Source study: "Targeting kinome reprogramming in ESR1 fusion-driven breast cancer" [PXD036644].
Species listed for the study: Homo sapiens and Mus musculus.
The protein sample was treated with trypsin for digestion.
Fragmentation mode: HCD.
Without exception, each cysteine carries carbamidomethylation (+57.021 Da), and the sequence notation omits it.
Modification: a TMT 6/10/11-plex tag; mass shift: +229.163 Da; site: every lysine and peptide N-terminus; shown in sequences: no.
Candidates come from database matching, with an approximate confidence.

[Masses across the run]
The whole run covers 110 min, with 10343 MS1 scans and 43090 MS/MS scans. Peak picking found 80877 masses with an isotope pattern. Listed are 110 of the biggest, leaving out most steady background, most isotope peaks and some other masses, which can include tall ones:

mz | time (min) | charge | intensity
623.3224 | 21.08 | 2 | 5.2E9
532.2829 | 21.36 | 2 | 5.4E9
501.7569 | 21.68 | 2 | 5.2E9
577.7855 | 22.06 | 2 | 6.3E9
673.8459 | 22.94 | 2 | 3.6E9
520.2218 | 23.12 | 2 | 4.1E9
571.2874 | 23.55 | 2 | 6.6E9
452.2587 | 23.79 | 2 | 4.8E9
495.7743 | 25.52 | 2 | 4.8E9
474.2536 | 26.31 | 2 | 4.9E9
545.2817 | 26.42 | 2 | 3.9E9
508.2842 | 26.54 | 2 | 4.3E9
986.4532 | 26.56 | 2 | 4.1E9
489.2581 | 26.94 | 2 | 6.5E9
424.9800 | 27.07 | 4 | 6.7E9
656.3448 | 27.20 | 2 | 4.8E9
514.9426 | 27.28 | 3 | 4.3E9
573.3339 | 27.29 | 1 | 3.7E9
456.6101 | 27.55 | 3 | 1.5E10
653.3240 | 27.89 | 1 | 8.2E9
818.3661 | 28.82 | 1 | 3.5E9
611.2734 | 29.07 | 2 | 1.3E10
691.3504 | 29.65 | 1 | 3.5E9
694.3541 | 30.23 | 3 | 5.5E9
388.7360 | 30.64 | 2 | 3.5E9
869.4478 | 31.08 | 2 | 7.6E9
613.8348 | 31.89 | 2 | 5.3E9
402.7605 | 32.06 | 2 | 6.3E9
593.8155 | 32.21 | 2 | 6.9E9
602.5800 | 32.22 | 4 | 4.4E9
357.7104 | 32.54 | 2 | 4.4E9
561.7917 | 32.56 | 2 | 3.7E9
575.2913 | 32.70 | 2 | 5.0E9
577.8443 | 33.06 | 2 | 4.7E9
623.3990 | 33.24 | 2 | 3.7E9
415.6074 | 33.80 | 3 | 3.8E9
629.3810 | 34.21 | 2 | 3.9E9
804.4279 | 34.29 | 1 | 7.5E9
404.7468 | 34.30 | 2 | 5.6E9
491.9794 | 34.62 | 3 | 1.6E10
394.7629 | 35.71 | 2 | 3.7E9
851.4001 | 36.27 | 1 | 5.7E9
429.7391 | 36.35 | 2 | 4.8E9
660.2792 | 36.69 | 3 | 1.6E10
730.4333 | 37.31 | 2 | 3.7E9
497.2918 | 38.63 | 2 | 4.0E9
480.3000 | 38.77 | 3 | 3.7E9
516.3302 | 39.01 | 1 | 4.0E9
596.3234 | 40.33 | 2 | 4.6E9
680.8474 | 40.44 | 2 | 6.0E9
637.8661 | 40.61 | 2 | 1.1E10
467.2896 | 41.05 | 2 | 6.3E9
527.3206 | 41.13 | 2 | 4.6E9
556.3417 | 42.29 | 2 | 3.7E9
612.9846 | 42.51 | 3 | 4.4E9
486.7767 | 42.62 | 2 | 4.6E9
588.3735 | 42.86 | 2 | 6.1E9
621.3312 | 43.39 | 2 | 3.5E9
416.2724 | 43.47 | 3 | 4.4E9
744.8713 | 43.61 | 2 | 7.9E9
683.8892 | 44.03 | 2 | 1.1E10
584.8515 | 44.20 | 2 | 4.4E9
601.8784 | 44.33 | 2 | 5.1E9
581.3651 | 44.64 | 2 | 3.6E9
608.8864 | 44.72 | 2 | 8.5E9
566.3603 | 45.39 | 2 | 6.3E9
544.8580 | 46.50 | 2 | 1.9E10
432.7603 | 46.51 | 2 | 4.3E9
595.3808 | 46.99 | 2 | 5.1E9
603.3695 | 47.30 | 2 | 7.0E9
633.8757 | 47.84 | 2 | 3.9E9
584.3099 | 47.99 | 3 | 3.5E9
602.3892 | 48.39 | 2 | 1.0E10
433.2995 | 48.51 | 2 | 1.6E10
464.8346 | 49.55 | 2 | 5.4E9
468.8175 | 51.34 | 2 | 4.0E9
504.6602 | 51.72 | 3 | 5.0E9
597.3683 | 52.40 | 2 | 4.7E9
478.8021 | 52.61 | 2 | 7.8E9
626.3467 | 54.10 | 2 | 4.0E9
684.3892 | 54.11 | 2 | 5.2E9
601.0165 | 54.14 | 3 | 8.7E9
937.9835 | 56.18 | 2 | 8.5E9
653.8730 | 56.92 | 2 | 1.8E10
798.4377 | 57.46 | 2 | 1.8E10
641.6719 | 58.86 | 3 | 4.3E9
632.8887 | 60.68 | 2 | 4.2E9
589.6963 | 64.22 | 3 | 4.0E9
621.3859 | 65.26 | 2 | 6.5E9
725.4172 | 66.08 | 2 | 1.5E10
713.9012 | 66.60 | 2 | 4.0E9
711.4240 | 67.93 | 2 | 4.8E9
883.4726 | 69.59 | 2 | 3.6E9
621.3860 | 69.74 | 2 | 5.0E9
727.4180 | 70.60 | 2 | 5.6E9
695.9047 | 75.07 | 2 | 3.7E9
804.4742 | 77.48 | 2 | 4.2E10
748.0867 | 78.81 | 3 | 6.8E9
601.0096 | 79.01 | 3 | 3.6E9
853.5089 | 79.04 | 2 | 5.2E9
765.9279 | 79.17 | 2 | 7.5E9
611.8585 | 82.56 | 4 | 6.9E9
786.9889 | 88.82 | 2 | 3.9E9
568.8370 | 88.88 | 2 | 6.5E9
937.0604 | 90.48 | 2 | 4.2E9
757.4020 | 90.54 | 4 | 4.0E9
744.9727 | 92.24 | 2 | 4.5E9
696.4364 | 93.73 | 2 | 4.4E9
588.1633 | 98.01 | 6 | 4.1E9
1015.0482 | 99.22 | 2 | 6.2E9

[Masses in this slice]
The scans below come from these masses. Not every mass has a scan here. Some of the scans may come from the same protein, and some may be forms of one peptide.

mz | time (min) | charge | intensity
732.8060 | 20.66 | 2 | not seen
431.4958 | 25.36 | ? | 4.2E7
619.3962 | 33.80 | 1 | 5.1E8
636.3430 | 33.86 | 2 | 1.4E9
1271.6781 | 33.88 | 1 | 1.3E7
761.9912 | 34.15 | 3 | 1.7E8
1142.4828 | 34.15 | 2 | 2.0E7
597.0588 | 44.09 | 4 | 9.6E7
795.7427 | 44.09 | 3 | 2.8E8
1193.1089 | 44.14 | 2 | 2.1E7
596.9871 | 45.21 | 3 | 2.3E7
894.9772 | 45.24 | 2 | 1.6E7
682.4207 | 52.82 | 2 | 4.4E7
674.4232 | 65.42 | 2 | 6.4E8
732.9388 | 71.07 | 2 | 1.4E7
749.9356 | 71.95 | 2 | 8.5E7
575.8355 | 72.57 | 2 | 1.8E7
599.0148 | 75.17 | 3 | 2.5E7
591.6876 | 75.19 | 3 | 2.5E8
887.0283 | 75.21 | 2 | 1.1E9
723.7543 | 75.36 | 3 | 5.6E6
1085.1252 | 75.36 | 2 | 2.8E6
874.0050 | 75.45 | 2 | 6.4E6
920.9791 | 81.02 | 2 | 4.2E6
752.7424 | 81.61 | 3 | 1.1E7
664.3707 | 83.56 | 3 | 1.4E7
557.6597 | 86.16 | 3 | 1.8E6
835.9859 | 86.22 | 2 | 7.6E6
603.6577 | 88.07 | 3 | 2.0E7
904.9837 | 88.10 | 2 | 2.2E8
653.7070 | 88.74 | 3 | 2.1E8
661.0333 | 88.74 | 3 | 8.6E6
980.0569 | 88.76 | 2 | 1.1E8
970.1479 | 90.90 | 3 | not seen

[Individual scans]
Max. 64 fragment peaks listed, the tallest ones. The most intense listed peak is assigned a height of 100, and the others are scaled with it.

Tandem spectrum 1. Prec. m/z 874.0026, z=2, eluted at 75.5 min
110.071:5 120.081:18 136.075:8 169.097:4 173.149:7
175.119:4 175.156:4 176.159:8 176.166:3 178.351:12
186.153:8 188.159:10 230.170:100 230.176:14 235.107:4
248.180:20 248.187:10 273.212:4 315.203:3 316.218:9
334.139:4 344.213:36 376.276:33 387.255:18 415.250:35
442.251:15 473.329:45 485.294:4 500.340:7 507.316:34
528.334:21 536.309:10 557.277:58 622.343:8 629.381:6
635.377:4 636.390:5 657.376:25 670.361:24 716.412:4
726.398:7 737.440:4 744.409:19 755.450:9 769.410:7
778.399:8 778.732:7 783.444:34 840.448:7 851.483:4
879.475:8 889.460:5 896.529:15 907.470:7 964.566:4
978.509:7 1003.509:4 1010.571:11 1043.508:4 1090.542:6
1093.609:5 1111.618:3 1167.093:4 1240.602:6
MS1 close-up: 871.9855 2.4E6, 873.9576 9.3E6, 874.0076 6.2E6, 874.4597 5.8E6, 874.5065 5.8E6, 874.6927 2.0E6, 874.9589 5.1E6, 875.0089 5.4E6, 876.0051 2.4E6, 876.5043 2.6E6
Identified fragments:
| m/z | ion |
|---|---|
| 376.28 | y1 +K |
| 473.33 | y2 +P |
| 636.39 | y3 +Y |
| 737.44 | y4 +T |
| 851.48 | y5 +N |
| 964.57 | y6 +I |
| 442.25 | b2 +PD |
| 557.28 | b3 +D |
| 670.36 | b4 +L |
| 783.44 | b5 +L |
| 896.53 | b6 +I |
| 1010.57 | b7 +N |
| 1111.62 | b8 +T |
| 1093.61 | b8-18 |
| 755.45 | a5 |
| 136.08 | imm. Y |
| 230.17 | cleaved tag |
Rank 1: PDDLLINTYPK
Confidence: near certain, 99%
Source protein: Sulfotransferase 1A3 (SULT1A3, P0DMM9, Homo sapiens)

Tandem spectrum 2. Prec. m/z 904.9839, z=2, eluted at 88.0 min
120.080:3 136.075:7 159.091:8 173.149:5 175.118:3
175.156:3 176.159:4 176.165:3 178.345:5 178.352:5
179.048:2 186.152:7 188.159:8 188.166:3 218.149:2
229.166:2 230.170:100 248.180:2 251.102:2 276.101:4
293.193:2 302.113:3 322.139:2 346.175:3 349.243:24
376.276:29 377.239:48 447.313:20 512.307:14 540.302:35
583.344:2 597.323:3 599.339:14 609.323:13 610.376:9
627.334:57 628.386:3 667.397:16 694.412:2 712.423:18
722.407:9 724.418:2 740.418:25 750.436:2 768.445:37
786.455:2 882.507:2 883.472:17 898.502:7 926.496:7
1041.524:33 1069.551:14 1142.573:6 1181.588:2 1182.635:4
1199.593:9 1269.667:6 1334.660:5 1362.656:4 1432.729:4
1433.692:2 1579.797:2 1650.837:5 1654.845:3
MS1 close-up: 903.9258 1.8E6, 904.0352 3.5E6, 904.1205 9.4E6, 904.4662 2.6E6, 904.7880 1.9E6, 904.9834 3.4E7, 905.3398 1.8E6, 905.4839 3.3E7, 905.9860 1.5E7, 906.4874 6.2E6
Identified fragments:
| m/z | ion |
|---|---|
| 376.28 | y1 +K |
| 447.31 | y2 +A |
| 610.38 | y3 +Y |
| 667.40 | y4 +G |
| 768.45 | y5 +T |
| 883.47 | y6 +D |
| 1069.55 | y7 +W |
| 1182.64 | y8 +L |
| 1269.67 | y9 +S |
| 1432.73 | y10 +Y |
| 377.24 | b1 +F |
| 540.30 | b2 +Y |
| 627.33 | b3 +S |
| 740.42 | b4 +L |
| 926.50 | b5 +W |
| 1041.52 | b6 +D |
| 1142.57 | b7 +T |
| 1199.59 | b8 +G |
| 1362.66 | b9 +Y |
| 1433.69 | b10 +A |
| 750.44 | y5-18 |
| 609.32 | b3-18 |
| 722.41 | b4-18 |
| 1181.59 | b8-18 |
| 349.24 | a1 |
| 512.31 | a2 |
| 599.34 | a3 |
| 712.42 | a4 |
| 898.50 | a5 |
| 1334.66 | a9 |
| 251.10 | int. YS |
| 302.11 | int. WD |
| 322.14 | int. TGY |
| 120.08 | imm. F |
| 136.08 | imm. Y |
| 159.09 | imm. W |
| 230.17 | cleaved tag |
Rank 1: FYSLWDTGYAK
Confidence: near certain, 99%
Source protein: Dolichyl-diphosphooligosaccharide--protein glycosyltransferase subunit STT3B (STT3B, Q8TCJ2, Homo sapiens)

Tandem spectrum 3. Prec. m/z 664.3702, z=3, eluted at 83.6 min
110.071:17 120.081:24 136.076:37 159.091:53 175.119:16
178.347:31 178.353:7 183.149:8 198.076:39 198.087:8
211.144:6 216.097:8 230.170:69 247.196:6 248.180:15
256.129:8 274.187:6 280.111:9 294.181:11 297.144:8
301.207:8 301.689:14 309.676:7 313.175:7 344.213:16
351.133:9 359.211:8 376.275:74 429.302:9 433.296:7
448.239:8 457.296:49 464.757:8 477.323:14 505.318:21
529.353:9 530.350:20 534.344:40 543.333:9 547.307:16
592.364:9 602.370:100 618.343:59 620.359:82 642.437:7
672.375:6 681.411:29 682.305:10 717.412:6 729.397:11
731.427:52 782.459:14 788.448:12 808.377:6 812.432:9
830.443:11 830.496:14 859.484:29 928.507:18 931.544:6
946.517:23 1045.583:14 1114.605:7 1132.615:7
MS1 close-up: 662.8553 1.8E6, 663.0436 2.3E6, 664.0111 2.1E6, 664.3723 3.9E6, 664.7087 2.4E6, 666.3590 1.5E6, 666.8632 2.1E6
Identified fragments:
| m/z | ion |
|---|---|
| 376.28 | y1 +K |
| 505.32 | y2 +E |
| 602.37 | y3 +P |
| 301.69 | y3^2 |
| 788.45 | y4 +W |
| 448.24 | b1 +W(+31.99) |
| 547.31 | b2 +V |
| 618.34 | b3 +A |
| 731.43 | b4 +I |
| 859.48 | b5 +Q |
| 946.52 | b6 +S |
| 1045.58 | b7 +V |
| 1132.62 | b8 +S |
| 464.76 | y6-18^2 |
| 928.51 | b6-18 |
| 1114.61 | b8-18 |
| 198.09 | int. QS-18 |
| 216.10 | int. QS |
| 159.09 | imm. W |
| 230.17 | cleaved tag |
Rank 1: W(+31.99)VAIQSVSAWPEK
Confidence: very likely, 90%
Source protein: Cytosolic non-specific dipeptidase (CNDP2, Q96KP4, Homo sapiens)

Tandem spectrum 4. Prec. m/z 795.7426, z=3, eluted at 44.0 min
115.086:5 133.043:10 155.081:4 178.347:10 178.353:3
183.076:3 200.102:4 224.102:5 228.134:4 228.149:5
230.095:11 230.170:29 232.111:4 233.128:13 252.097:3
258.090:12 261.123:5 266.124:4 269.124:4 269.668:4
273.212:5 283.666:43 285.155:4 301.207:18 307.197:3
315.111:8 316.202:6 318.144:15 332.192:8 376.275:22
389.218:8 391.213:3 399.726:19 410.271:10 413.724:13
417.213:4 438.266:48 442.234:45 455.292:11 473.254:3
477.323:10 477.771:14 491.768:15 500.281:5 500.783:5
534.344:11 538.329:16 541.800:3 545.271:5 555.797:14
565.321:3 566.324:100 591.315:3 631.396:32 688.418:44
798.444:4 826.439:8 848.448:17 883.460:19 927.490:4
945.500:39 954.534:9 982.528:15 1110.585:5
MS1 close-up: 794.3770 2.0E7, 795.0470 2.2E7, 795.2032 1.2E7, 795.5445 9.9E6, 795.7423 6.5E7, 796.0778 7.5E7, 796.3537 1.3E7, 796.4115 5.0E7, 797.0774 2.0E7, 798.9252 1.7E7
Identified fragments:
| m/z | ion |
|---|---|
| 376.28 | y1 +K |
| 477.32 | y2 +T |
| 534.34 | y3 +G |
| 631.40 | y4 +P |
| 316.20 | y4^2 |
| 688.42 | y5 +G |
| 848.45 | y6 +C |
| 945.50 | y7 +P |
| 473.25 | y7^2 |
| 301.21 | b1 +A |
| 438.27 | b2 +H |
| 566.32 | b3 +Q |
| 283.67 | b3^2 |
| 332.19 | b4^2 +P |
| 826.44 | b5 +Y |
| 413.72 | b5^2 |
| 883.46 | b6 +G |
| 442.23 | b6^2 |
| 982.53 | b7 +V |
| 491.77 | b7^2 |
| 1110.59 | b8 +Q |
| 555.80 | b8^2 |
| 591.32 | b9^2 +A |
| 307.20 | y4-18^2 |
| 927.49 | y7-18 |
| 273.21 | a1 |
| 410.27 | a2 |
| 538.33 | a3 |
| 798.44 | a5 |
| 954.53 | a7 |
| 155.08 | int. GP |
| 200.10 | int. QA |
| 228.13 | int. VQ |
| 230.10 | int. PC-28 |
| 233.13 | int. PY-28 |
| 258.09 | int. PC |
| 261.12 | int. PY |
| 266.12 | int. HQ |
| 285.16 | int. GVQ |
| 315.11 | int. PCG |
| 318.14 | int. PYG |
| 417.21 | int. PYGV |
| 545.27 | int. PYGVQ |
| 133.04 | imm. C(cam) |
| 230.17 | cleaved tag |
Rank 1: AHQPYGVQACVPCGPGTK
Confidence: near certain, 99%
Source protein: Endosome/lysosome-associated apoptosis and autophagy regulator 1 (ELAPOR1, Q6UXG2, Homo sapiens)

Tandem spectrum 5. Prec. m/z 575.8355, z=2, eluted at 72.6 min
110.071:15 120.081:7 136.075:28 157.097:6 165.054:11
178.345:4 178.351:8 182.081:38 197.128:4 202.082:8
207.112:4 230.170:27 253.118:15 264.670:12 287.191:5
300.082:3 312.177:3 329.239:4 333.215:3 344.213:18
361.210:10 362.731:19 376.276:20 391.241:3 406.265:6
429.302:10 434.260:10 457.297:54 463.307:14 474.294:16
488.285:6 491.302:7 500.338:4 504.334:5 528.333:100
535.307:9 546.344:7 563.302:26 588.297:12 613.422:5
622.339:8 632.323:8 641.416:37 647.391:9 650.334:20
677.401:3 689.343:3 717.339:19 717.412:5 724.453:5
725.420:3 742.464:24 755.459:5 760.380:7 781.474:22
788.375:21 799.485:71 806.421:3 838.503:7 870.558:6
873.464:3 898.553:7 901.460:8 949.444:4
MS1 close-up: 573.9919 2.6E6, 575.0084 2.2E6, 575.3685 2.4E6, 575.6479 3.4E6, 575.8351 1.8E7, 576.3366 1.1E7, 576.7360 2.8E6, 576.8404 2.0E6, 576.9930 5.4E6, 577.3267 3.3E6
Identified fragments:
| m/z | ion |
|---|---|
| 182.08 | y1 +Y |
| 253.12 | y2 +A |
| 344.21 | b1 +N |
| 457.30 | b2 +I |
| 528.33 | b3 +A |
| 641.42 | b4 +I |
| 742.46 | b5 +T |
| 799.49 | b6 +G |
| 898.55 | b7 +V |
| 724.45 | b5-18 |
| 781.47 | b6-18 |
| 429.30 | a2 |
| 500.34 | a3 |
| 613.42 | a4 |
| 870.56 | a7 |
| 157.10 | int. GV |
| 136.08 | imm. Y |
| 230.17 | cleaved tag |
Rank 1: NIAITGVAY
Confidence: near certain, 99%
Source protein: Endosome/lysosome-associated apoptosis and autophagy regulator 1 (ELAPOR1, Q6UXG2, Homo sapiens)

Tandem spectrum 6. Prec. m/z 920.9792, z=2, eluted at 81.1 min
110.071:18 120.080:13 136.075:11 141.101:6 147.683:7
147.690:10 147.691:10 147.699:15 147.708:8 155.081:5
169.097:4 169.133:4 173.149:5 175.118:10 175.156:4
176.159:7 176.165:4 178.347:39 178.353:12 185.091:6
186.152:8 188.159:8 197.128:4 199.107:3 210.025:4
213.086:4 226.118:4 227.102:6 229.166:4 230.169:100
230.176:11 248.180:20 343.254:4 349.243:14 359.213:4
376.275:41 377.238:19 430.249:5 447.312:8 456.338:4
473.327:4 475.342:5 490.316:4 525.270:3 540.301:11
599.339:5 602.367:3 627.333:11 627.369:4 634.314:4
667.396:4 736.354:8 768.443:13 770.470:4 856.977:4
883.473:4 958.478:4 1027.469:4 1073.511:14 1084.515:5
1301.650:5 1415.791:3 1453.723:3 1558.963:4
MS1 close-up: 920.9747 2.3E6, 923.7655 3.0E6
Relative to scan 2, this peptide measures about 31.99 Da heavier. The peaks in common include scan 2's b1, b2, b3, y1, y2, y4, y5 and y6. Shifted by that mass: that scan's b5 to 958.48, b6 to 1073.51, y9 to 1301.65.
Identified fragments:
| m/z | ion |
|---|---|
| 376.28 | y1 +K |
| 447.31 | y2 +A |
| 667.40 | y4 +GY |
| 768.44 | y5 +T |
| 883.47 | y6 +D |
| 1301.65 | y9 +SLW(+31.99) |
| 377.24 | b1 +F |
| 540.30 | b2 +Y |
| 627.33 | b3 +S |
| 958.48 | b5 +LW(+31.99) |
| 1073.51 | b6 +D |
| 1084.52 | y7-17 |
| 349.24 | a1 |
| 599.34 | a3 |
| 120.08 | imm. F |
| 136.08 | imm. Y |
| 230.17 | cleaved tag |
Rank 1: FYSLW(+31.99)DTGYAK
Confidence: very likely, 90%
Source protein: Dolichyl-diphosphooligosaccharide--protein glycosyltransferase subunit STT3B (STT3B, Q8TCJ2, Homo sapiens)

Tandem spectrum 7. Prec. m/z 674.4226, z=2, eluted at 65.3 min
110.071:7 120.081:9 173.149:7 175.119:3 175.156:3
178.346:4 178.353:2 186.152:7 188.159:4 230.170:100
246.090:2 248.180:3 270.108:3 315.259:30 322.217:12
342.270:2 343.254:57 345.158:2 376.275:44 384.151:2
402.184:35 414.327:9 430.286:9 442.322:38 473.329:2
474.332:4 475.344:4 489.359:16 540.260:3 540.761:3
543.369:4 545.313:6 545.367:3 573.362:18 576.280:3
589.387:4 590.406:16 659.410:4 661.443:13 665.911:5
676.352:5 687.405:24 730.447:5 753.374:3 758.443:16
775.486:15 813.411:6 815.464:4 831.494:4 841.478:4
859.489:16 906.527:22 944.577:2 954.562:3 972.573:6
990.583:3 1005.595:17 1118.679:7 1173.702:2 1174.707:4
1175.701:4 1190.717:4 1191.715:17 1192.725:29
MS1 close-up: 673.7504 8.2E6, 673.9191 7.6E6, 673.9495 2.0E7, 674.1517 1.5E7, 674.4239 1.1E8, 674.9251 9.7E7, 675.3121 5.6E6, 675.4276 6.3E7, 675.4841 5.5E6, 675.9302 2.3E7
Identified fragments:
| m/z | ion |
|---|---|
| 376.28 | y1 +K |
| 489.36 | y2 +L |
| 590.41 | y3 +T |
| 661.44 | y4 +A |
| 775.49 | y5 +N |
| 906.53 | y6 +M |
| 1005.60 | y7 +V |
| 343.25 | b1 +L |
| 442.32 | b2 +V |
| 573.36 | b3 +M |
| 687.41 | b4 +N |
| 758.44 | b5 +A |
| 859.49 | b6 +T |
| 972.57 | b7 +L |
| 322.22 | y4-18^2 |
| 841.48 | b6-18 |
| 954.56 | b7-18 |
| 315.26 | a1 |
| 414.33 | a2 |
| 545.37 | a3 |
| 659.41 | a4 |
| 730.45 | a5 |
| 831.49 | a6 |
| 944.58 | a7 |
| 665.91 | parent-17^2 |
| 246.09 | int. MN |
| 345.16 | int. VMN |
| 230.17 | cleaved tag |
Rank 1: LVMNATLK
Confidence: near certain, 99%
Source protein: Endosome/lysosome-associated apoptosis and autophagy regulator 1 (ELAPOR1, Q6UXG2, Homo sapiens)

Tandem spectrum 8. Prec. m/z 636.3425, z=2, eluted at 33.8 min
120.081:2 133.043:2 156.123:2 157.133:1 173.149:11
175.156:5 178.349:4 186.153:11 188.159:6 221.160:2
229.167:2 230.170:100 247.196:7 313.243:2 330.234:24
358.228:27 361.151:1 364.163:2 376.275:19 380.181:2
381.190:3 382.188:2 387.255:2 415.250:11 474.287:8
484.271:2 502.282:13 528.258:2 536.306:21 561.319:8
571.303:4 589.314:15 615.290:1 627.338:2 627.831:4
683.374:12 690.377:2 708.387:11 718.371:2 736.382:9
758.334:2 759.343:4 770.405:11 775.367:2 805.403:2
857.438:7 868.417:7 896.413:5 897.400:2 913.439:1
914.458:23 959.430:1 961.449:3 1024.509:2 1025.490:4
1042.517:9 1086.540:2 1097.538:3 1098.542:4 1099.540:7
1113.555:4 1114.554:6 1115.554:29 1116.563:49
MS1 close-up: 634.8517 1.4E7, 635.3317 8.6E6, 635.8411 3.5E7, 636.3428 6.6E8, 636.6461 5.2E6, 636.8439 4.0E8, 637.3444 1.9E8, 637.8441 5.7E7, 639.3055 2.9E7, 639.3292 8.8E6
Identified fragments:
| m/z | ion |
|---|---|
| 376.28 | y1 +K |
| 536.31 | y2 +C |
| 683.37 | y3 +F |
| 770.41 | y4 +S |
| 857.44 | y5 +S |
| 914.46 | y6 +G |
| 358.23 | b1 +Q |
| 415.25 | b2 +G |
| 502.28 | b3 +S |
| 589.31 | b4 +S |
| 736.38 | b5 +F |
| 896.41 | b6 +C |
| 484.27 | b3-18 |
| 571.30 | b4-18 |
| 718.37 | b5-18 |
| 330.23 | a1 |
| 387.26 | a2 |
| 474.29 | a3 |
| 561.32 | a4 |
| 708.39 | a5 |
| 868.42 | a6 |
| 627.34 | parent-18^2 |
| 627.83 | parent-17^2 |
| 120.08 | imm. F |
| 133.04 | imm. C(cam) |
| 230.17 | cleaved tag |
Rank 1: QGSSFCK
Confidence: near certain, 99%
Source protein: Endosome/lysosome-associated apoptosis and autophagy regulator 1 (ELAPOR1, Q6UXG2, Homo sapiens)

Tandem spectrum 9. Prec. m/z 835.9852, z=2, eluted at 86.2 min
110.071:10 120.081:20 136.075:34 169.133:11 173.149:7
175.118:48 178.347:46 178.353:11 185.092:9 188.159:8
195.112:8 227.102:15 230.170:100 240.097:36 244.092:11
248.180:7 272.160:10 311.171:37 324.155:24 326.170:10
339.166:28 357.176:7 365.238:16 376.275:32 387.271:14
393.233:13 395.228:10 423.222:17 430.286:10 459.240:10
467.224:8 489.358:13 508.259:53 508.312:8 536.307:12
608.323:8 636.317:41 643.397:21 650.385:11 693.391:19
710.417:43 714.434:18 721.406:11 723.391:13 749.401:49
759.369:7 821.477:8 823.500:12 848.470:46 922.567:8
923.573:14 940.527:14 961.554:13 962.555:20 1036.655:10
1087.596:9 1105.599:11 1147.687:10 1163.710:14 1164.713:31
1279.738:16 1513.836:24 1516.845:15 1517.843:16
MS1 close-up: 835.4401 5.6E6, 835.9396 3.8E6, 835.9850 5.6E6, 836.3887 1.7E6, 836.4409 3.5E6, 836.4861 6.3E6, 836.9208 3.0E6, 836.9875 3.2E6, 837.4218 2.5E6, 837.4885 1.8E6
Identified fragments:
| m/z | ion |
|---|---|
| 175.12 | y1 +R |
| 387.27 | y3 +VL |
| 710.42 | y6 +PPE |
| 823.50 | y7 +I |
| 922.57 | y8 +V |
| 1163.71 | y10 +QL |
| 393.23 | b1 +Y |
| 508.26 | b2 +D |
| 636.32 | b3 +Q |
| 749.40 | b4 +L |
| 848.47 | b5 +V |
| 961.55 | b6 +I |
| 693.39 | y6-17 |
| 365.24 | a1 |
| 608.32 | a3 |
| 721.41 | a4 |
| 324.16 | int. PPE |
| 326.17 | int. PEV |
| 357.18 | int. DQL |
| 423.22 | int. PPEV |
| 536.31 | int. PPEVL |
| 136.08 | imm. Y |
| 230.17 | cleaved tag |
Rank 1: YDQLVIPPEVLR
Confidence: near certain, 99%
Source protein: Rho GTPase-activating protein 8 (ARHGAP8, P85298, Homo sapiens)

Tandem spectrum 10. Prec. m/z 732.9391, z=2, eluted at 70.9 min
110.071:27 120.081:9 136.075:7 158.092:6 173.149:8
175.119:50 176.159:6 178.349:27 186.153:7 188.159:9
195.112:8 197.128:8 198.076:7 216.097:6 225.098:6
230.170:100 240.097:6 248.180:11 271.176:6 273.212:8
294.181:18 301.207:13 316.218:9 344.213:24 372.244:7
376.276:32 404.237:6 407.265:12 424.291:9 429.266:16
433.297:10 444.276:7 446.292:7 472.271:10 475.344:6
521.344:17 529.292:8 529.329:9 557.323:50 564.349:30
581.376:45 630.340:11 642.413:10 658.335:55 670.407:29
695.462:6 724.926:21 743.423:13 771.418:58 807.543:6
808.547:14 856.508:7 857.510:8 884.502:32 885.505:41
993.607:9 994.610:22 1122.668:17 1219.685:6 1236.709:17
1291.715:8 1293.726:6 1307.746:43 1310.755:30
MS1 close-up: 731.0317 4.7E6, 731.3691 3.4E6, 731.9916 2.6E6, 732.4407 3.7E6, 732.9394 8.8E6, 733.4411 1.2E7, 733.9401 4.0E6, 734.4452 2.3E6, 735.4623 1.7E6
Identified fragments:
| m/z | ion |
|---|---|
| 175.12 | y1 +R |
| 581.38 | y5 |
| 807.54 | y7 +LI |
| 993.61 | y9 +GE |
| 344.21 | b1 +N |
| 472.27 | b2 +Q |
| 529.29 | b3 +G |
| 658.34 | b4 +E |
| 771.42 | b5 +L |
| 884.50 | b6 +I |
| 158.09 | y1-17 |
| 271.18 | y2-17 |
| 564.35 | y5-17 |
| 316.22 | a1 |
| 444.28 | a2 |
| 630.34 | a4 |
| 743.42 | a5 |
| 856.51 | a6 |
| 294.18 | int. PPV |
| 407.27 | int. IPPV |
| 230.17 | cleaved tag |
Rank 1: NQGELIPPVLR
Confidence: near certain, 99%
Source protein: Rho GTPase-activating protein 8 (ARHGAP8, P85298, Homo sapiens)

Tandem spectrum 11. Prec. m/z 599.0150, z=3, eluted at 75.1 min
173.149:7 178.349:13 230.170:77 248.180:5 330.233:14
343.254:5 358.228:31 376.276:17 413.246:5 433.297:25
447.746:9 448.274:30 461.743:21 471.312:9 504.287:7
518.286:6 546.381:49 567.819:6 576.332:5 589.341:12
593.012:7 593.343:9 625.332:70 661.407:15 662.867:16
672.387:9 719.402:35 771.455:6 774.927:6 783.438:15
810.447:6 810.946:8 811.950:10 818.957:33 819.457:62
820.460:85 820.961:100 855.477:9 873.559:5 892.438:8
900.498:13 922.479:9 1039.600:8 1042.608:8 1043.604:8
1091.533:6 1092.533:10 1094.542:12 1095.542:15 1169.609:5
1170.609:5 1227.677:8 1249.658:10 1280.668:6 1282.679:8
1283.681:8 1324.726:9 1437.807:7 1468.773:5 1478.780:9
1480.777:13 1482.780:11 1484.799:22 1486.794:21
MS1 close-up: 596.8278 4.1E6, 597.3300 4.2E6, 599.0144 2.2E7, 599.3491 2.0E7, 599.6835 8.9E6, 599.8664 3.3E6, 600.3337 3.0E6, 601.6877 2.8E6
Identified fragments:
| m/z | ion |
|---|---|
| 376.28 | y1 +K |
| 433.30 | y2 +G |
| 546.38 | y3 +I |
| 661.41 | y4 +D |
| 873.56 | y6 +LV |
| 1324.73 | y11 |
| 662.87 | y11^2 |
| 1437.81 | y12 +L |
| 719.40 | y12^2 |
| 358.23 | b1 +Q |
| 471.31 | b2 +L |
| 672.39 | b5 +GGS |
| 771.46 | b6 +V |
| 922.48 | b7 +E(+21.98) |
| 1249.66 | b10 +LVD |
| 504.29 | y7-17^2 |
| 330.23 | a1 |
| 593.01 | parent-18^3 |
| 593.34 | parent-17^3 |
| 230.17 | cleaved tag |
Rank 1: QLGGSVELVDIGK with a sodium ion in place of a proton (+21.982 Da); the site is not settled
Confidence: very likely, 90%
Source protein: Cytosolic non-specific dipeptidase (CNDP2, Q96KP4, Homo sapiens)

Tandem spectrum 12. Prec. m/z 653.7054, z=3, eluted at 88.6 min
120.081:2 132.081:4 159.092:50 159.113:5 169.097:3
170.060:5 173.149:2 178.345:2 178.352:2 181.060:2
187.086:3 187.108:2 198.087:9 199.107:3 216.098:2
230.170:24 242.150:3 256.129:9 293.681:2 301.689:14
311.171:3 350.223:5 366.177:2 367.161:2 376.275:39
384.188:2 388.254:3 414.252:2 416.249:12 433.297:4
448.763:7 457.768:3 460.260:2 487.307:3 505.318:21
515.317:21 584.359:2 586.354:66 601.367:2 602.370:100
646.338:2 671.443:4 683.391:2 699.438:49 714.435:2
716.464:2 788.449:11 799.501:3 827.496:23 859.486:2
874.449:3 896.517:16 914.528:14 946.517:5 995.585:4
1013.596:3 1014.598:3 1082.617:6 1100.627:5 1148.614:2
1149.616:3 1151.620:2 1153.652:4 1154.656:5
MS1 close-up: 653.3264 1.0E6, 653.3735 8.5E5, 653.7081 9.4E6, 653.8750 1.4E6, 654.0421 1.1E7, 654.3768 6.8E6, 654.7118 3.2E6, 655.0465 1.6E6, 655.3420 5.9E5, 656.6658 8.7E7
Compared with scan 3, this peptide measures about 31.99 Da lighter. Recurring here: scan 3's y1, y2, y3, y3^2 and y4. Shifted by that mass: that scan's b1 to 416.25, b2 to 515.32, b3 to 586.35, b4 to 699.44, b5 to 827.50.
Identified fragments:
| m/z | ion |
|---|---|
| 376.28 | y1 +K |
| 505.32 | y2 +E |
| 602.37 | y3 +P |
| 301.69 | y3^2 |
| 788.45 | y4 +W |
| 859.49 | y5 +A |
| 946.52 | y6 +S |
| 416.25 | b1 +W |
| 515.32 | b2 +V |
| 586.35 | b3 +A |
| 699.44 | b4 +I |
| 827.50 | b5 +Q |
| 914.53 | b6 +S |
| 1013.60 | b7 +V |
| 1100.63 | b8 +S |
| 487.31 | y2-18 |
| 584.36 | y3-18 |
| 896.52 | b6-18 |
| 995.59 | b7-18 |
| 1082.62 | b8-18 |
| 1153.65 | b9-18 |
| 388.25 | a1 |
| 671.44 | a4 |
| 799.50 | a5 |
| 159.11 | int. SV-28 |
| 169.10 | int. SV-18 |
| 187.11 | int. SV |
| 198.09 | int. QS-18 |
| 216.10 | int. QS |
| 242.15 | int. IQ |
| 159.09 | imm. W |
| 230.17 | cleaved tag |
| 1014.60 | b7 iso1 |
| 1154.66 | b9-18 iso1 |
Rank 1: WVAIQSVSAWPEK
Confidence: near certain, 99%
Source protein: Cytosolic non-specific dipeptidase (CNDP2, Q96KP4, Homo sapiens)

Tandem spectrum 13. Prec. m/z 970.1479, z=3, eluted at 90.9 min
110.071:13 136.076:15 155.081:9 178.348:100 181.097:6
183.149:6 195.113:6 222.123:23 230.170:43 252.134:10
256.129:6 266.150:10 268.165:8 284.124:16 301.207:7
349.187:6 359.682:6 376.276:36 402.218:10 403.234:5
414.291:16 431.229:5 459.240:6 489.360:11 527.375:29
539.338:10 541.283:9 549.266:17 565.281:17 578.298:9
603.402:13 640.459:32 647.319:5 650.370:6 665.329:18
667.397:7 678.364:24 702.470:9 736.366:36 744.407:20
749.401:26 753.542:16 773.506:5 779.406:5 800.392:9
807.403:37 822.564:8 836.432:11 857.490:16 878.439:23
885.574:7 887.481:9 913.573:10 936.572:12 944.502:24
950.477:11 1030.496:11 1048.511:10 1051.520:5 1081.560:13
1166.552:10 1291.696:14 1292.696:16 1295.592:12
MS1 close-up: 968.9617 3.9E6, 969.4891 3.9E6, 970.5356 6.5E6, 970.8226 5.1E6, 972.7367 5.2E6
Identified fragments:
| m/z | ion |
|---|---|
| 376.28 | y1 +K |
| 489.36 | y2 +L |
| 603.40 | y3 +N |
| 702.47 | y4 +V |
| 773.51 | y5 +A |
| 936.57 | y6 +Y |
| 402.22 | b2 +GD |
| 565.28 | b3 +Y |
| 678.36 | b4 +I |
| 749.40 | b5 +A |
| 836.43 | b6 +S |
| 950.48 | b7 +N |
| 1051.52 | b8 +T |
| 1166.55 | b9 +D |
| 1295.59 | b10 +E |
| 650.37 | a4 |
| 136.08 | imm. Y |
| 230.17 | cleaved tag |
Rank 1: GDYIASNTDECTATLMYAVNLK
Confidence: near certain, 99%
Source protein: Endosome/lysosome-associated apoptosis and autophagy regulator 1 (ELAPOR1, Q6UXG2, Homo sapiens)

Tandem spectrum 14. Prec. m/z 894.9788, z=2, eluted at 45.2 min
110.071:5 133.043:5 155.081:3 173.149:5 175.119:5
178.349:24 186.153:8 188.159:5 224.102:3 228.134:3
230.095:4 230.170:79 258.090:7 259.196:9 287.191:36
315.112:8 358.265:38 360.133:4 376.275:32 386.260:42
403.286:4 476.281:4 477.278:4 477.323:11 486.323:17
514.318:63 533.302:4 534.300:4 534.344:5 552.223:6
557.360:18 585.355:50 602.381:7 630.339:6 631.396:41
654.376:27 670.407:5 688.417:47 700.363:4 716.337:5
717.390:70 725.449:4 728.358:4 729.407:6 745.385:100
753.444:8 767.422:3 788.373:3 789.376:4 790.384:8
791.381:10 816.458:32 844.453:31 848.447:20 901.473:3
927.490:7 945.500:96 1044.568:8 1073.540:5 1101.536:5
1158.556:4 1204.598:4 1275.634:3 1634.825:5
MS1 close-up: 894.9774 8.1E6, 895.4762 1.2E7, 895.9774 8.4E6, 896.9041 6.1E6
Relative to scan 4, this peptide measures about 596.26 Da lighter. Shared peaks include scan 4's y1, y2, y3, y4, y5, y6 and y7. Shifted by that mass: scan 4's b6 to 287.19 (b1 here), b7 to 386.26 (b2 here), b8 to 514.32 (b3 here).
Identified fragments:
| m/z | ion |
|---|---|
| 376.28 | y1 +K |
| 477.32 | y2 +T |
| 534.34 | y3 +G |
| 631.40 | y4 +P |
| 688.42 | y5 +G |
| 848.45 | y6 +C |
| 945.50 | y7 +P |
| 1044.57 | y8 +V |
| 1204.60 | y9 +C |
| 1275.63 | y10 +A |
| 287.19 | b1 +G |
| 386.26 | b2 +V |
| 514.32 | b3 +Q |
| 585.36 | b4 +A |
| 745.39 | b5 +C |
| 844.45 | b6 +V |
| 1101.54 | b8 +PC |
| 1158.56 | b9 +G |
| 670.41 | y5-18 |
| 927.49 | y7-18 |
| 728.36 | b5-17 |
| 259.20 | a1 |
| 358.27 | a2 |
| 486.32 | a3 |
| 557.36 | a4 |
| 717.39 | a5 |
| 816.46 | a6 |
| 1073.54 | a8 |
| 155.08 | int. GP |
| 228.13 | int. VQ |
| 230.10 | int. PC-28 |
| 258.09 | int. PC |
| 315.11 | int. PCG |
| 360.13 | int. QAC |
| 133.04 | imm. C(cam) |
| 230.17 | cleaved tag |
Rank 1: GVQACVPCGPGTK
Confidence: near certain, 99%
Source protein: Endosome/lysosome-associated apoptosis and autophagy regulator 1 (ELAPOR1, Q6UXG2, Homo sapiens)

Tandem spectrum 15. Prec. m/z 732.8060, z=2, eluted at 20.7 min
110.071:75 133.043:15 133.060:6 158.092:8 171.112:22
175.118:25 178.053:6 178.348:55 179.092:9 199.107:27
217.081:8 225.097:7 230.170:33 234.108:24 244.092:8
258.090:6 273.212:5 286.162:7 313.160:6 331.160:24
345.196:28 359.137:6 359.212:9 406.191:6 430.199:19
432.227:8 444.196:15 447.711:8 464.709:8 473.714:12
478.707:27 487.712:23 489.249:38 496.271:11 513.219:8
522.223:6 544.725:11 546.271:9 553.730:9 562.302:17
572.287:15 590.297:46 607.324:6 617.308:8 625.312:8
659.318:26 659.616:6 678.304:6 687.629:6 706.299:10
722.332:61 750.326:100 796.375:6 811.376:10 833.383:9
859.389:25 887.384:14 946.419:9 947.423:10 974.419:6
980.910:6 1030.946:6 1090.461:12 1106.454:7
Identified fragments:
| m/z | ion |
|---|---|
| 133.06 | y1 +N |
| 234.11 | y2 +T |
| 331.16 | y3 +P |
| 345.20 | b1 +D |
| 432.23 | b2 +S |
| 489.25 | b3 +G |
| 590.30 | b4 +T |
| 750.33 | b5 +C |
| 887.38 | b6 +H |
| 444.20 | b6^2 |
| 974.42 | b7 +S |
| 487.71 | b7^2 |
| 217.08 | y2-17 |
| 572.29 | b4-18 |
| 478.71 | b7-18^2 |
| 562.30 | a4 |
| 722.33 | a5 |
| 859.39 | a6 |
| 946.42 | a7 |
| 171.11 | int. PT-28 |
| 199.11 | int. PT |
| 225.10 | int. HS |
| 258.09 | int. CP |
| 359.14 | int. CPT |
| 110.07 | imm. H |
| 133.04 | imm. C(cam) |
| 230.17 | cleaved tag |
| 947.42 | a7 iso1 |
Rank 1: DSGTCHSCPTN
Confidence: near certain, 99%
Source protein: Endosome/lysosome-associated apoptosis and autophagy regulator 1 (ELAPOR1, Q6UXG2, Homo sapiens)

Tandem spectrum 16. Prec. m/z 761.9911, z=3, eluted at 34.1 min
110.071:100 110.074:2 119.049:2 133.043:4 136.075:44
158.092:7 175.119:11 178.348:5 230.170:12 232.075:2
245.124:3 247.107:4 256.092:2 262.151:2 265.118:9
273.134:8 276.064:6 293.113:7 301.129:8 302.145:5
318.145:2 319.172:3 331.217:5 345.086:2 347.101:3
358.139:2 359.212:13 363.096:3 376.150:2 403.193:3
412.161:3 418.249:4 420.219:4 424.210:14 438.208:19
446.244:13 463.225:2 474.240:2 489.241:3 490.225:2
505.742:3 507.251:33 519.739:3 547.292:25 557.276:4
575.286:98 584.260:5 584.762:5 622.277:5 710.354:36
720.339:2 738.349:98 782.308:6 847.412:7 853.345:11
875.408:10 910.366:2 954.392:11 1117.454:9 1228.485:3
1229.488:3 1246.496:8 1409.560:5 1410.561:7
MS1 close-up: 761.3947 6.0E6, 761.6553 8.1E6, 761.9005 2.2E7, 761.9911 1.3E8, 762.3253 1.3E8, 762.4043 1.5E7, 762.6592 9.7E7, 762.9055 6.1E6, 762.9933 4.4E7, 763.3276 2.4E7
Identified fragments:
| m/z | ion |
|---|---|
| 175.12 | y1 +R |
| 262.15 | y2 +S |
| 319.17 | y3 +G |
| 420.22 | y4 +T |
| 507.25 | y5 +S |
| 622.28 | y6 +D |
| 782.31 | y7 +C |
| 853.35 | y8 +A |
| 954.39 | y9 +T |
| 1117.45 | y10 +Y |
| 1246.50 | y11 +E |
| 1409.56 | y12 +Y |
| 359.21 | b1 +E |
| 446.24 | b2 +S |
| 575.29 | b3 +E |
| 738.35 | b4 +Y |
| 875.41 | b5 +H |
| 438.21 | b5^2 |
| 519.74 | b6^2 +Y |
| 584.26 | b7^2 +E |
| 158.09 | y1-17 |
| 245.12 | y2-17 |
| 302.15 | y3-17 |
| 403.19 | y4-17 |
| 489.24 | y5-18 |
| 490.23 | y5-17 |
| 1228.49 | y11-18 |
| 557.28 | b3-18 |
| 720.34 | b4-18 |
| 331.22 | a1 |
| 418.25 | a2 |
| 547.29 | a3 |
| 710.35 | a4 |
| 847.41 | a5 |
| 232.08 | int. AC |
| 247.11 | int. YT-18 |
| 265.12 | int. YT |
| 273.13 | int. YH-28 |
| 276.06 | int. CD |
| 293.11 | int. EY |
| 301.13 | int. YH |
| 345.09 | int. CDS-18 |
| 347.10 | int. ACD |
| 363.10 | int. CDS |
| 110.07 | imm. H |
| 133.04 | imm. C(cam) |
| 136.08 | imm. Y |
| 230.17 | cleaved tag |
| 584.76 | b7^2 iso1 |
| 1229.49 | y11-18 iso1 |
| 1410.56 | y12 iso1 |
Rank 1: ESEYHYEYTACDSTGSR
Confidence: near certain, 99%
Source protein: Endosome/lysosome-associated apoptosis and autophagy regulator 1 (ELAPOR1, Q6UXG2, Homo sapiens)

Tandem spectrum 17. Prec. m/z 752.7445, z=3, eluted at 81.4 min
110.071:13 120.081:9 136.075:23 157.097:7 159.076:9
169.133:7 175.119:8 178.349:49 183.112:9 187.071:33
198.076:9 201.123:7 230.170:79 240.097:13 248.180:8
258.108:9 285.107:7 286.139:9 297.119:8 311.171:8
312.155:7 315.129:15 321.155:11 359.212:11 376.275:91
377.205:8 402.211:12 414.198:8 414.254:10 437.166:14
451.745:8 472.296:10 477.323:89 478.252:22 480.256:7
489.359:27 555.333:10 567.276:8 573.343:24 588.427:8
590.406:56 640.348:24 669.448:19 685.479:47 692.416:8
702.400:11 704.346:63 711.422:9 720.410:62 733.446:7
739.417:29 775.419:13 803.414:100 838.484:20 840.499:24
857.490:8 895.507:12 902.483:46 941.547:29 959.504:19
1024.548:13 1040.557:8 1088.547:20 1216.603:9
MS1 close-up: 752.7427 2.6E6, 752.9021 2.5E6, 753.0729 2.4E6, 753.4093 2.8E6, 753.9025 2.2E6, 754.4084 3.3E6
Identified fragments:
| m/z | ion |
|---|---|
| 376.28 | y1 +K |
| 477.32 | y2 +T |
| 590.41 | y3 +L |
| 840.50 | y5 +SY |
| 941.55 | y6 +T |
| 377.21 | b1 +M(+15.99) |
| 478.25 | b2 +T |
| 704.35 | b4 +PE |
| 803.41 | b5 +V |
| 902.48 | b6 +V |
| 959.50 | b7 +G |
| 1088.55 | b8 +E |
| 1216.60 | b9 +Q |
| 414.25 | b2-64 |
| 640.35 | b4-64 |
| 739.42 | b5-64 |
| 838.48 | b6-64 |
| 895.51 | b7-64 |
| 1024.55 | b8-64 |
| 775.42 | a5 |
| 157.10 | int. VG |
| 159.08 | int. GE-28 |
| 183.11 | int. VT-18 |
| 187.07 | int. GE |
| 201.12 | int. VT |
| 240.10 | int. EQ-18 |
| 258.11 | int. EQ |
| 286.14 | int. VGE |
| 297.12 | int. GEQ-18 |
| 315.13 | int. GEQ |
| 414.20 | int. VGEQ |
| 136.08 | imm. Y |
| 230.17 | cleaved tag |
Rank 1: M(+15.99)TPEVVGEQVTSYLTK
Confidence: near certain, 99%
Source protein: Cytosolic non-specific dipeptidase (CNDP2, Q96KP4, Homo sapiens)

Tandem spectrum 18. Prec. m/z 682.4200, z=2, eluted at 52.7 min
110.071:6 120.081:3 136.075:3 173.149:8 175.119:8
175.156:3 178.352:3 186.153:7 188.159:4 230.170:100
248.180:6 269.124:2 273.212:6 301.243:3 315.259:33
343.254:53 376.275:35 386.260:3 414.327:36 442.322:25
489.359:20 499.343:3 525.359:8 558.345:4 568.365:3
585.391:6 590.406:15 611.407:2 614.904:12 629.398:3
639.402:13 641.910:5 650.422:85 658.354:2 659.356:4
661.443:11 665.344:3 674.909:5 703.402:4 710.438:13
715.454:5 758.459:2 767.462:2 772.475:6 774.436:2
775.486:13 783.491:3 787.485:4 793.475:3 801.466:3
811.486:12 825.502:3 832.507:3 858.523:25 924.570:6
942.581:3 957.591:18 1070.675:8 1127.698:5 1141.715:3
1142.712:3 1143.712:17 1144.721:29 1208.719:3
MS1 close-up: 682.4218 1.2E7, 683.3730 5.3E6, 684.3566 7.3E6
Compared with scan 7, this peptide measures about 15.99 Da heavier. Recurring here: that scan's b1, b2, y1, y2, y3, y4 and y5. Shifted by that mass: that scan's b4 to 703.40, b5 to 774.44.
Identified fragments:
| m/z | ion |
|---|---|
| 376.28 | y1 +K |
| 489.36 | y2 +L |
| 590.41 | y3 +T |
| 661.44 | y4 +A |
| 775.49 | y5 +N |
| 343.25 | b1 +L |
| 442.32 | b2 +V |
| 703.40 | b4 +M(+15.99)N |
| 774.44 | b5 +A |
| 758.46 | y5-17 |
| 858.52 | y6-64 |
| 957.59 | y7-64 |
| 525.36 | b3-64 |
| 639.40 | b4-64 |
| 710.44 | b5-64 |
| 811.49 | b6-64 |
| 924.57 | b7-64 |
| 315.26 | a1 |
| 414.33 | a2 |
| 650.42 | parent-64^2 |
| 230.17 | cleaved tag |
Rank 1: LVM(+15.99)NATLK
Confidence: near certain, 99%
Source protein: Endosome/lysosome-associated apoptosis and autophagy regulator 1 (ELAPOR1, Q6UXG2, Homo sapiens)

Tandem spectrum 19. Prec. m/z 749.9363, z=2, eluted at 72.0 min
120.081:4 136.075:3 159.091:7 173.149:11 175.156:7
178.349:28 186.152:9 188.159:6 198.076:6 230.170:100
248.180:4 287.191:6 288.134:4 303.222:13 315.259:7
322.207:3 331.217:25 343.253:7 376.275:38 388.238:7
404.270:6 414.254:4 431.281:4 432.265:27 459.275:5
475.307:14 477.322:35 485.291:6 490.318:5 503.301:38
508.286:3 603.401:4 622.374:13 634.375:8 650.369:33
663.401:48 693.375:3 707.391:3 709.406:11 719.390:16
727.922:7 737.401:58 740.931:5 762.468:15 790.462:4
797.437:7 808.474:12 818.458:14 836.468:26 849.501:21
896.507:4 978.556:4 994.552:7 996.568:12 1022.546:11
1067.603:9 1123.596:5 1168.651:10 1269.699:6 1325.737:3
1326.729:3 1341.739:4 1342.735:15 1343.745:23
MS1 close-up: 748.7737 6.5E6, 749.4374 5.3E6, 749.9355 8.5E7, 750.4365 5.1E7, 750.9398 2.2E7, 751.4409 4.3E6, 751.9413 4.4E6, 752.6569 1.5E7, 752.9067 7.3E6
Identified fragments:
| m/z | ion |
|---|---|
| 376.28 | y1 +K |
| 477.32 | y2 +T |
| 663.40 | y3 +W |
| 762.47 | y4 +V |
| 849.50 | y5 +S |
| 996.57 | y6 +F |
| 1067.60 | y7 +A |
| 1168.65 | y8 +T |
| 331.22 | b1 +T |
| 432.27 | b2 +T |
| 503.30 | b3 +A |
| 650.37 | b4 +F |
| 737.40 | b5 +S |
| 836.47 | b6 +V |
| 1022.55 | b7 +W |
| 1123.60 | b8 +T |
| 978.56 | y6-18 |
| 414.25 | b2-18 |
| 485.29 | b3-18 |
| 719.39 | b5-18 |
| 818.46 | b6-18 |
| 303.22 | a1 |
| 404.27 | a2 |
| 475.31 | a3 |
| 622.37 | a4 |
| 709.41 | a5 |
| 808.47 | a6 |
| 994.55 | a7 |
| 740.93 | parent-18^2 |
| 288.13 | int. WT |
| 120.08 | imm. F |
| 159.09 | imm. W |
| 230.17 | cleaved tag |
Rank 1: TTAFSVWTK
Confidence: near certain, 99%
Source protein: Endosome/lysosome-associated apoptosis and autophagy regulator 1 (ELAPOR1, Q6UXG2, Homo sapiens)
Apparently also in the isolation window: IYQYVINK (2+, m/z 749.95): y2 490.32, y3 603.40, b3 634.38, b4 797.44, b5 896.51

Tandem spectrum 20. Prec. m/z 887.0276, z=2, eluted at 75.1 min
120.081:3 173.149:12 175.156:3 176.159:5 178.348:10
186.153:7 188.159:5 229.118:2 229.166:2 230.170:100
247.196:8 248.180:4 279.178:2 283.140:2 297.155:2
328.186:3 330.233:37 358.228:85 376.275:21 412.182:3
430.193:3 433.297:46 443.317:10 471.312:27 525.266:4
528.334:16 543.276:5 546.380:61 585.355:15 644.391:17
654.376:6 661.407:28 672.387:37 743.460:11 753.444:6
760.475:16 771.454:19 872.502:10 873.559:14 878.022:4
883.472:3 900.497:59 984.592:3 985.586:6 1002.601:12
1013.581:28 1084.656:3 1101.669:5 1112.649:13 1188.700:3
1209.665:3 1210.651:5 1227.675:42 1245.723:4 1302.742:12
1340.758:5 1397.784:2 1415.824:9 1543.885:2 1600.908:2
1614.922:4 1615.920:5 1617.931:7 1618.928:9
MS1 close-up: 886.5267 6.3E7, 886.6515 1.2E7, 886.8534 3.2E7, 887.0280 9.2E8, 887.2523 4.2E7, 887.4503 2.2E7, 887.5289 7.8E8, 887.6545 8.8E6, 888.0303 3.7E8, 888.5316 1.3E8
Against scan 11, this peptide measures about 21.98 Da lighter. Shared peaks include that scan's b2, b5, b6, y1, y2, y3, y4 and y6. Shifted by that mass: that scan's b7 to 900.50, b10 to 1227.68, y11 to 1302.74, y12 to 1415.82.
Identified fragments:
| m/z | ion |
|---|---|
| 376.28 | y1 +K |
| 433.30 | y2 +G |
| 546.38 | y3 +I |
| 661.41 | y4 +D |
| 760.48 | y5 +V |
| 873.56 | y6 +L |
| 1002.60 | y7 +E |
| 1101.67 | y8 +V |
| 1188.70 | y9 +S |
| 1245.72 | y10 +G |
| 1302.74 | y11 +G |
| 1415.82 | y12 +L |
| 358.23 | b1 +Q |
| 471.31 | b2 +L |
| 528.33 | b3 +G |
| 585.36 | b4 +G |
| 672.39 | b5 +S |
| 771.45 | b6 +V |
| 900.50 | b7 +E |
| 1013.58 | b8 +L |
| 1112.65 | b9 +V |
| 1227.68 | b10 +D |
| 1340.76 | b11 +I |
| 1397.78 | b12 +G |
| 984.59 | y7-18 |
| 654.38 | b5-18 |
| 753.44 | b6-18 |
| 883.47 | b7-17 |
| 1209.67 | b10-18 |
| 1210.65 | b10-17 |
| 330.23 | a1 |
| 443.32 | a2 |
| 644.39 | a5 |
| 743.46 | a6 |
| 872.50 | a7 |
| 985.59 | a8 |
| 1084.66 | a9 |
| 878.02 | parent-18^2 |
| 229.12 | int. VE |
| 328.19 | int. LVD |
| 230.17 | cleaved tag |
Rank 1: QLGGSVELVDIGK
Confidence: near certain, 99%
Source protein: Cytosolic non-specific dipeptidase (CNDP2, Q96KP4, Homo sapiens)

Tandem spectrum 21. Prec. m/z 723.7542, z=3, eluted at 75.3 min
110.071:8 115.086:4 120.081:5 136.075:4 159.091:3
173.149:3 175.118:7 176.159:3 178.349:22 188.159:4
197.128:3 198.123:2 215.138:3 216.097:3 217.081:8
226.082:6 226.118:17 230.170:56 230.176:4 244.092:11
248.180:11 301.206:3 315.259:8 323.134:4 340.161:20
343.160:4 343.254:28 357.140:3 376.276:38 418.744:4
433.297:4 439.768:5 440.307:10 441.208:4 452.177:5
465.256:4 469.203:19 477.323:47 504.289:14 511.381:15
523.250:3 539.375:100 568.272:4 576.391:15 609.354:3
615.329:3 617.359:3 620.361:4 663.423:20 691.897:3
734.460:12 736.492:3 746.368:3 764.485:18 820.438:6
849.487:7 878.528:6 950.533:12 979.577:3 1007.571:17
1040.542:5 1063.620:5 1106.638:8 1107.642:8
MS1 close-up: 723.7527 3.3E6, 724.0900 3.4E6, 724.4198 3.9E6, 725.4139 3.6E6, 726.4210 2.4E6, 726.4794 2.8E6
Identified fragments:
| m/z | ion |
|---|---|
| 376.28 | y1 +K |
| 477.32 | y2 +T |
| 576.39 | y3 +V |
| 663.42 | y4 +S |
| 734.46 | y5 +A |
| 849.49 | y6 +D |
| 950.53 | y7 +T |
| 1063.62 | y8 +I |
| 343.25 | b1 +L |
| 440.31 | b2 +P |
| 539.38 | b3 +V |
| 764.49 | b5 +PQ |
| 878.53 | b6 +N |
| 1007.57 | b7 +E |
| 1106.64 | b8 +V |
| 315.26 | a1 |
| 511.38 | a3 |
| 736.49 | a5 |
| 979.58 | a7 |
| 197.13 | int. PV |
| 198.12 | int. PQ-28 |
| 215.14 | int. IT |
| 216.10 | int. NE-28 |
| 217.08 | int. TD |
| 226.08 | int. NE-18 |
| 226.12 | int. PQ |
| 244.09 | int. NE |
| 340.16 | int. PQN |
| 343.16 | int. NEV |
| 469.20 | int. PQNE |
| 568.27 | int. PQNEV |
| 230.17 | cleaved tag |
| 1107.64 | b8 iso1 |
Rank 1: LPVPQNEVITDASVTK
Confidence: near certain, 99%
Source protein: Echinoderm microtubule-associated protein-like 4 (Eml4, Q3UMY5, Mus musculus)

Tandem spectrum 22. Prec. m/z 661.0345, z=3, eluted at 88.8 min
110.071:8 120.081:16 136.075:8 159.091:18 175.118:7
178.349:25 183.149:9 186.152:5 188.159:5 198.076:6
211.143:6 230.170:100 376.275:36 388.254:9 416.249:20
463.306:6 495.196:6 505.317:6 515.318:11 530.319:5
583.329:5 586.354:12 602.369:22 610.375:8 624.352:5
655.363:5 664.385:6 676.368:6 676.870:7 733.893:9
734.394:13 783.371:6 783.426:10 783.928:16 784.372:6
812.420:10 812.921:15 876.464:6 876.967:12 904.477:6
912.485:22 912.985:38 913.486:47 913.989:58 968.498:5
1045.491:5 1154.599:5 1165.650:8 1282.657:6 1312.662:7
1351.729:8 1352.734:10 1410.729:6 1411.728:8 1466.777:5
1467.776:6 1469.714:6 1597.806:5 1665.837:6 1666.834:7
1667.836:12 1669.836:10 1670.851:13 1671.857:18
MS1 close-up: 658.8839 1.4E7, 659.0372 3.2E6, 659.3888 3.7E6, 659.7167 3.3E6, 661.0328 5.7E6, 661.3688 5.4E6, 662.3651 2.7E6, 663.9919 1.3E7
Against scan 12, this peptide measures about 21.99 Da heavier. Shared peaks include that scan's b1, b2, b3 and y1. Shifted by that mass: scan 12's y3 to 624.35, y6 to 968.50.
Identified fragments:
| m/z | ion |
|---|---|
| 376.28 | y1 +K |
| 624.35 | y3 +PE(+21.98) |
| 968.50 | y6 +SAW |
| 1154.60 | y8 +SV |
| 1282.66 | y9 +Q |
| 1466.78 | y11 +AI |
| 733.89 | y11^2 |
| 783.43 | y12^2 +V |
| 416.25 | b1 +W |
| 515.32 | b2 +V |
| 586.35 | b3 +A |
| 388.25 | a1 |
| 655.36 | parent-17^3 |
| 159.09 | imm. W |
| 230.17 | cleaved tag |
| 734.39 | y11^2 iso1 |
| 783.93 | y12^2 iso1 |
| 1467.78 | y11 iso1 |
Rank 1: WVAIQSVSAWPEK with a sodium ion in place of a proton (+21.982 Da) (unlocalised)
Confidence: very likely, 90%
Source protein: Cytosolic non-specific dipeptidase (CNDP2, Q96KP4, Homo sapiens)

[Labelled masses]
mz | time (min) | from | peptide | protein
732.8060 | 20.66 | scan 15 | DSGTCHSCPTN | ELAPOR1
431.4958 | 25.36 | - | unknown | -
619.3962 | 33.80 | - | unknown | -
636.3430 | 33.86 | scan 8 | QGSSFCK | ELAPOR1
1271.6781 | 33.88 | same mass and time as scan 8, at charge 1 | QGSSFCK | ELAPOR1
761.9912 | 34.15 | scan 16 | ESEYHYEYTACDSTGSR | ELAPOR1
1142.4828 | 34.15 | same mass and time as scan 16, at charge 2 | ESEYHYEYTACDSTGSR | ELAPOR1
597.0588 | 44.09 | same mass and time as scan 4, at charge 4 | AHQPYGVQACVPCGPGTK | ELAPOR1
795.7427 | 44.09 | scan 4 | AHQPYGVQACVPCGPGTK | ELAPOR1
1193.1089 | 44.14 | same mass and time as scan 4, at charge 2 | AHQPYGVQACVPCGPGTK | ELAPOR1
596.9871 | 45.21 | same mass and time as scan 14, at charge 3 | GVQACVPCGPGTK | ELAPOR1
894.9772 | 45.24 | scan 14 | GVQACVPCGPGTK | ELAPOR1
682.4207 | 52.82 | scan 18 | LVM(+15.99)NATLK | ELAPOR1
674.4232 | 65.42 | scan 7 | LVMNATLK | ELAPOR1
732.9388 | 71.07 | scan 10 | NQGELIPPVLR | ARHGAP8
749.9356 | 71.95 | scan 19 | TTAFSVWTK | ELAPOR1
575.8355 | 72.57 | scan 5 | NIAITGVAY | ELAPOR1
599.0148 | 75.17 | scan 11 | QLGGSVELVDIGK with a sodium ion in place of a proton (+21.982 Da); the site is not settled | CNDP2
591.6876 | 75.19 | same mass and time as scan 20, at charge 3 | QLGGSVELVDIGK | CNDP2
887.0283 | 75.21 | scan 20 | QLGGSVELVDIGK | CNDP2
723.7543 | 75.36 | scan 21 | LPVPQNEVITDASVTK | Eml4
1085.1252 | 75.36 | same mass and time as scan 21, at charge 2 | LPVPQNEVITDASVTK | Eml4
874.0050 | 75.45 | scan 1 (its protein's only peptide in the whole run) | PDDLLINTYPK | SULT1A3 (rests on one peptide)
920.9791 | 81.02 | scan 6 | FYSLW(+31.99)DTGYAK | STT3B
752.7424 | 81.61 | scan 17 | M(+15.99)TPEVVGEQVTSYLTK | CNDP2
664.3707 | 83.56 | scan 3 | W(+31.99)VAIQSVSAWPEK | CNDP2
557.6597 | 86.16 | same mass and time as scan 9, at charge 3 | YDQLVIPPEVLR | ARHGAP8
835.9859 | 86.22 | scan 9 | YDQLVIPPEVLR | ARHGAP8
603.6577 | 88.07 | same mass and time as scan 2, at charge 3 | FYSLWDTGYAK | STT3B
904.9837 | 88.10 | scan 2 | FYSLWDTGYAK | STT3B
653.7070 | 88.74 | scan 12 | WVAIQSVSAWPEK | CNDP2
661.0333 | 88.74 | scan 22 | WVAIQSVSAWPEK plus a sodium ion in place of a proton (+21.982 Da), site not determined | CNDP2
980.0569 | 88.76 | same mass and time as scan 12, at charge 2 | WVAIQSVSAWPEK | CNDP2
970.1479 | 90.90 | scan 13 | GDYIASNTDECTATLMYAVNLK | ELAPOR1

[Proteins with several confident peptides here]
- Scans 3, 11, 12, 17, 20 and 22: 3 peptides of Cytosolic non-specific dipeptidase (CNDP2, Q96KP4, Homo sapiens). These scans cover residues 25-37, 54-66 and 348-363 of its 475 residues.
- Scans 4, 5, 7, 8, 13, 14, 15, 16, 18 and 19: 9 peptides of Endosome/lysosome-associated apoptosis and autophagy regulator 1 (ELAPOR1, Q6UXG2, Homo sapiens). These scans cover residues 51-67, 163-184, 246-254, 263-271, 287-293, 614-624, 629-646 and 944-951 of its 1013 residues.
- Scans 9 and 10: 2 peptides of Rho GTPase-activating protein 8 (ARHGAP8, P85298, Homo sapiens). These scans cover residues 182-193 and 235-245 of its 464 residues.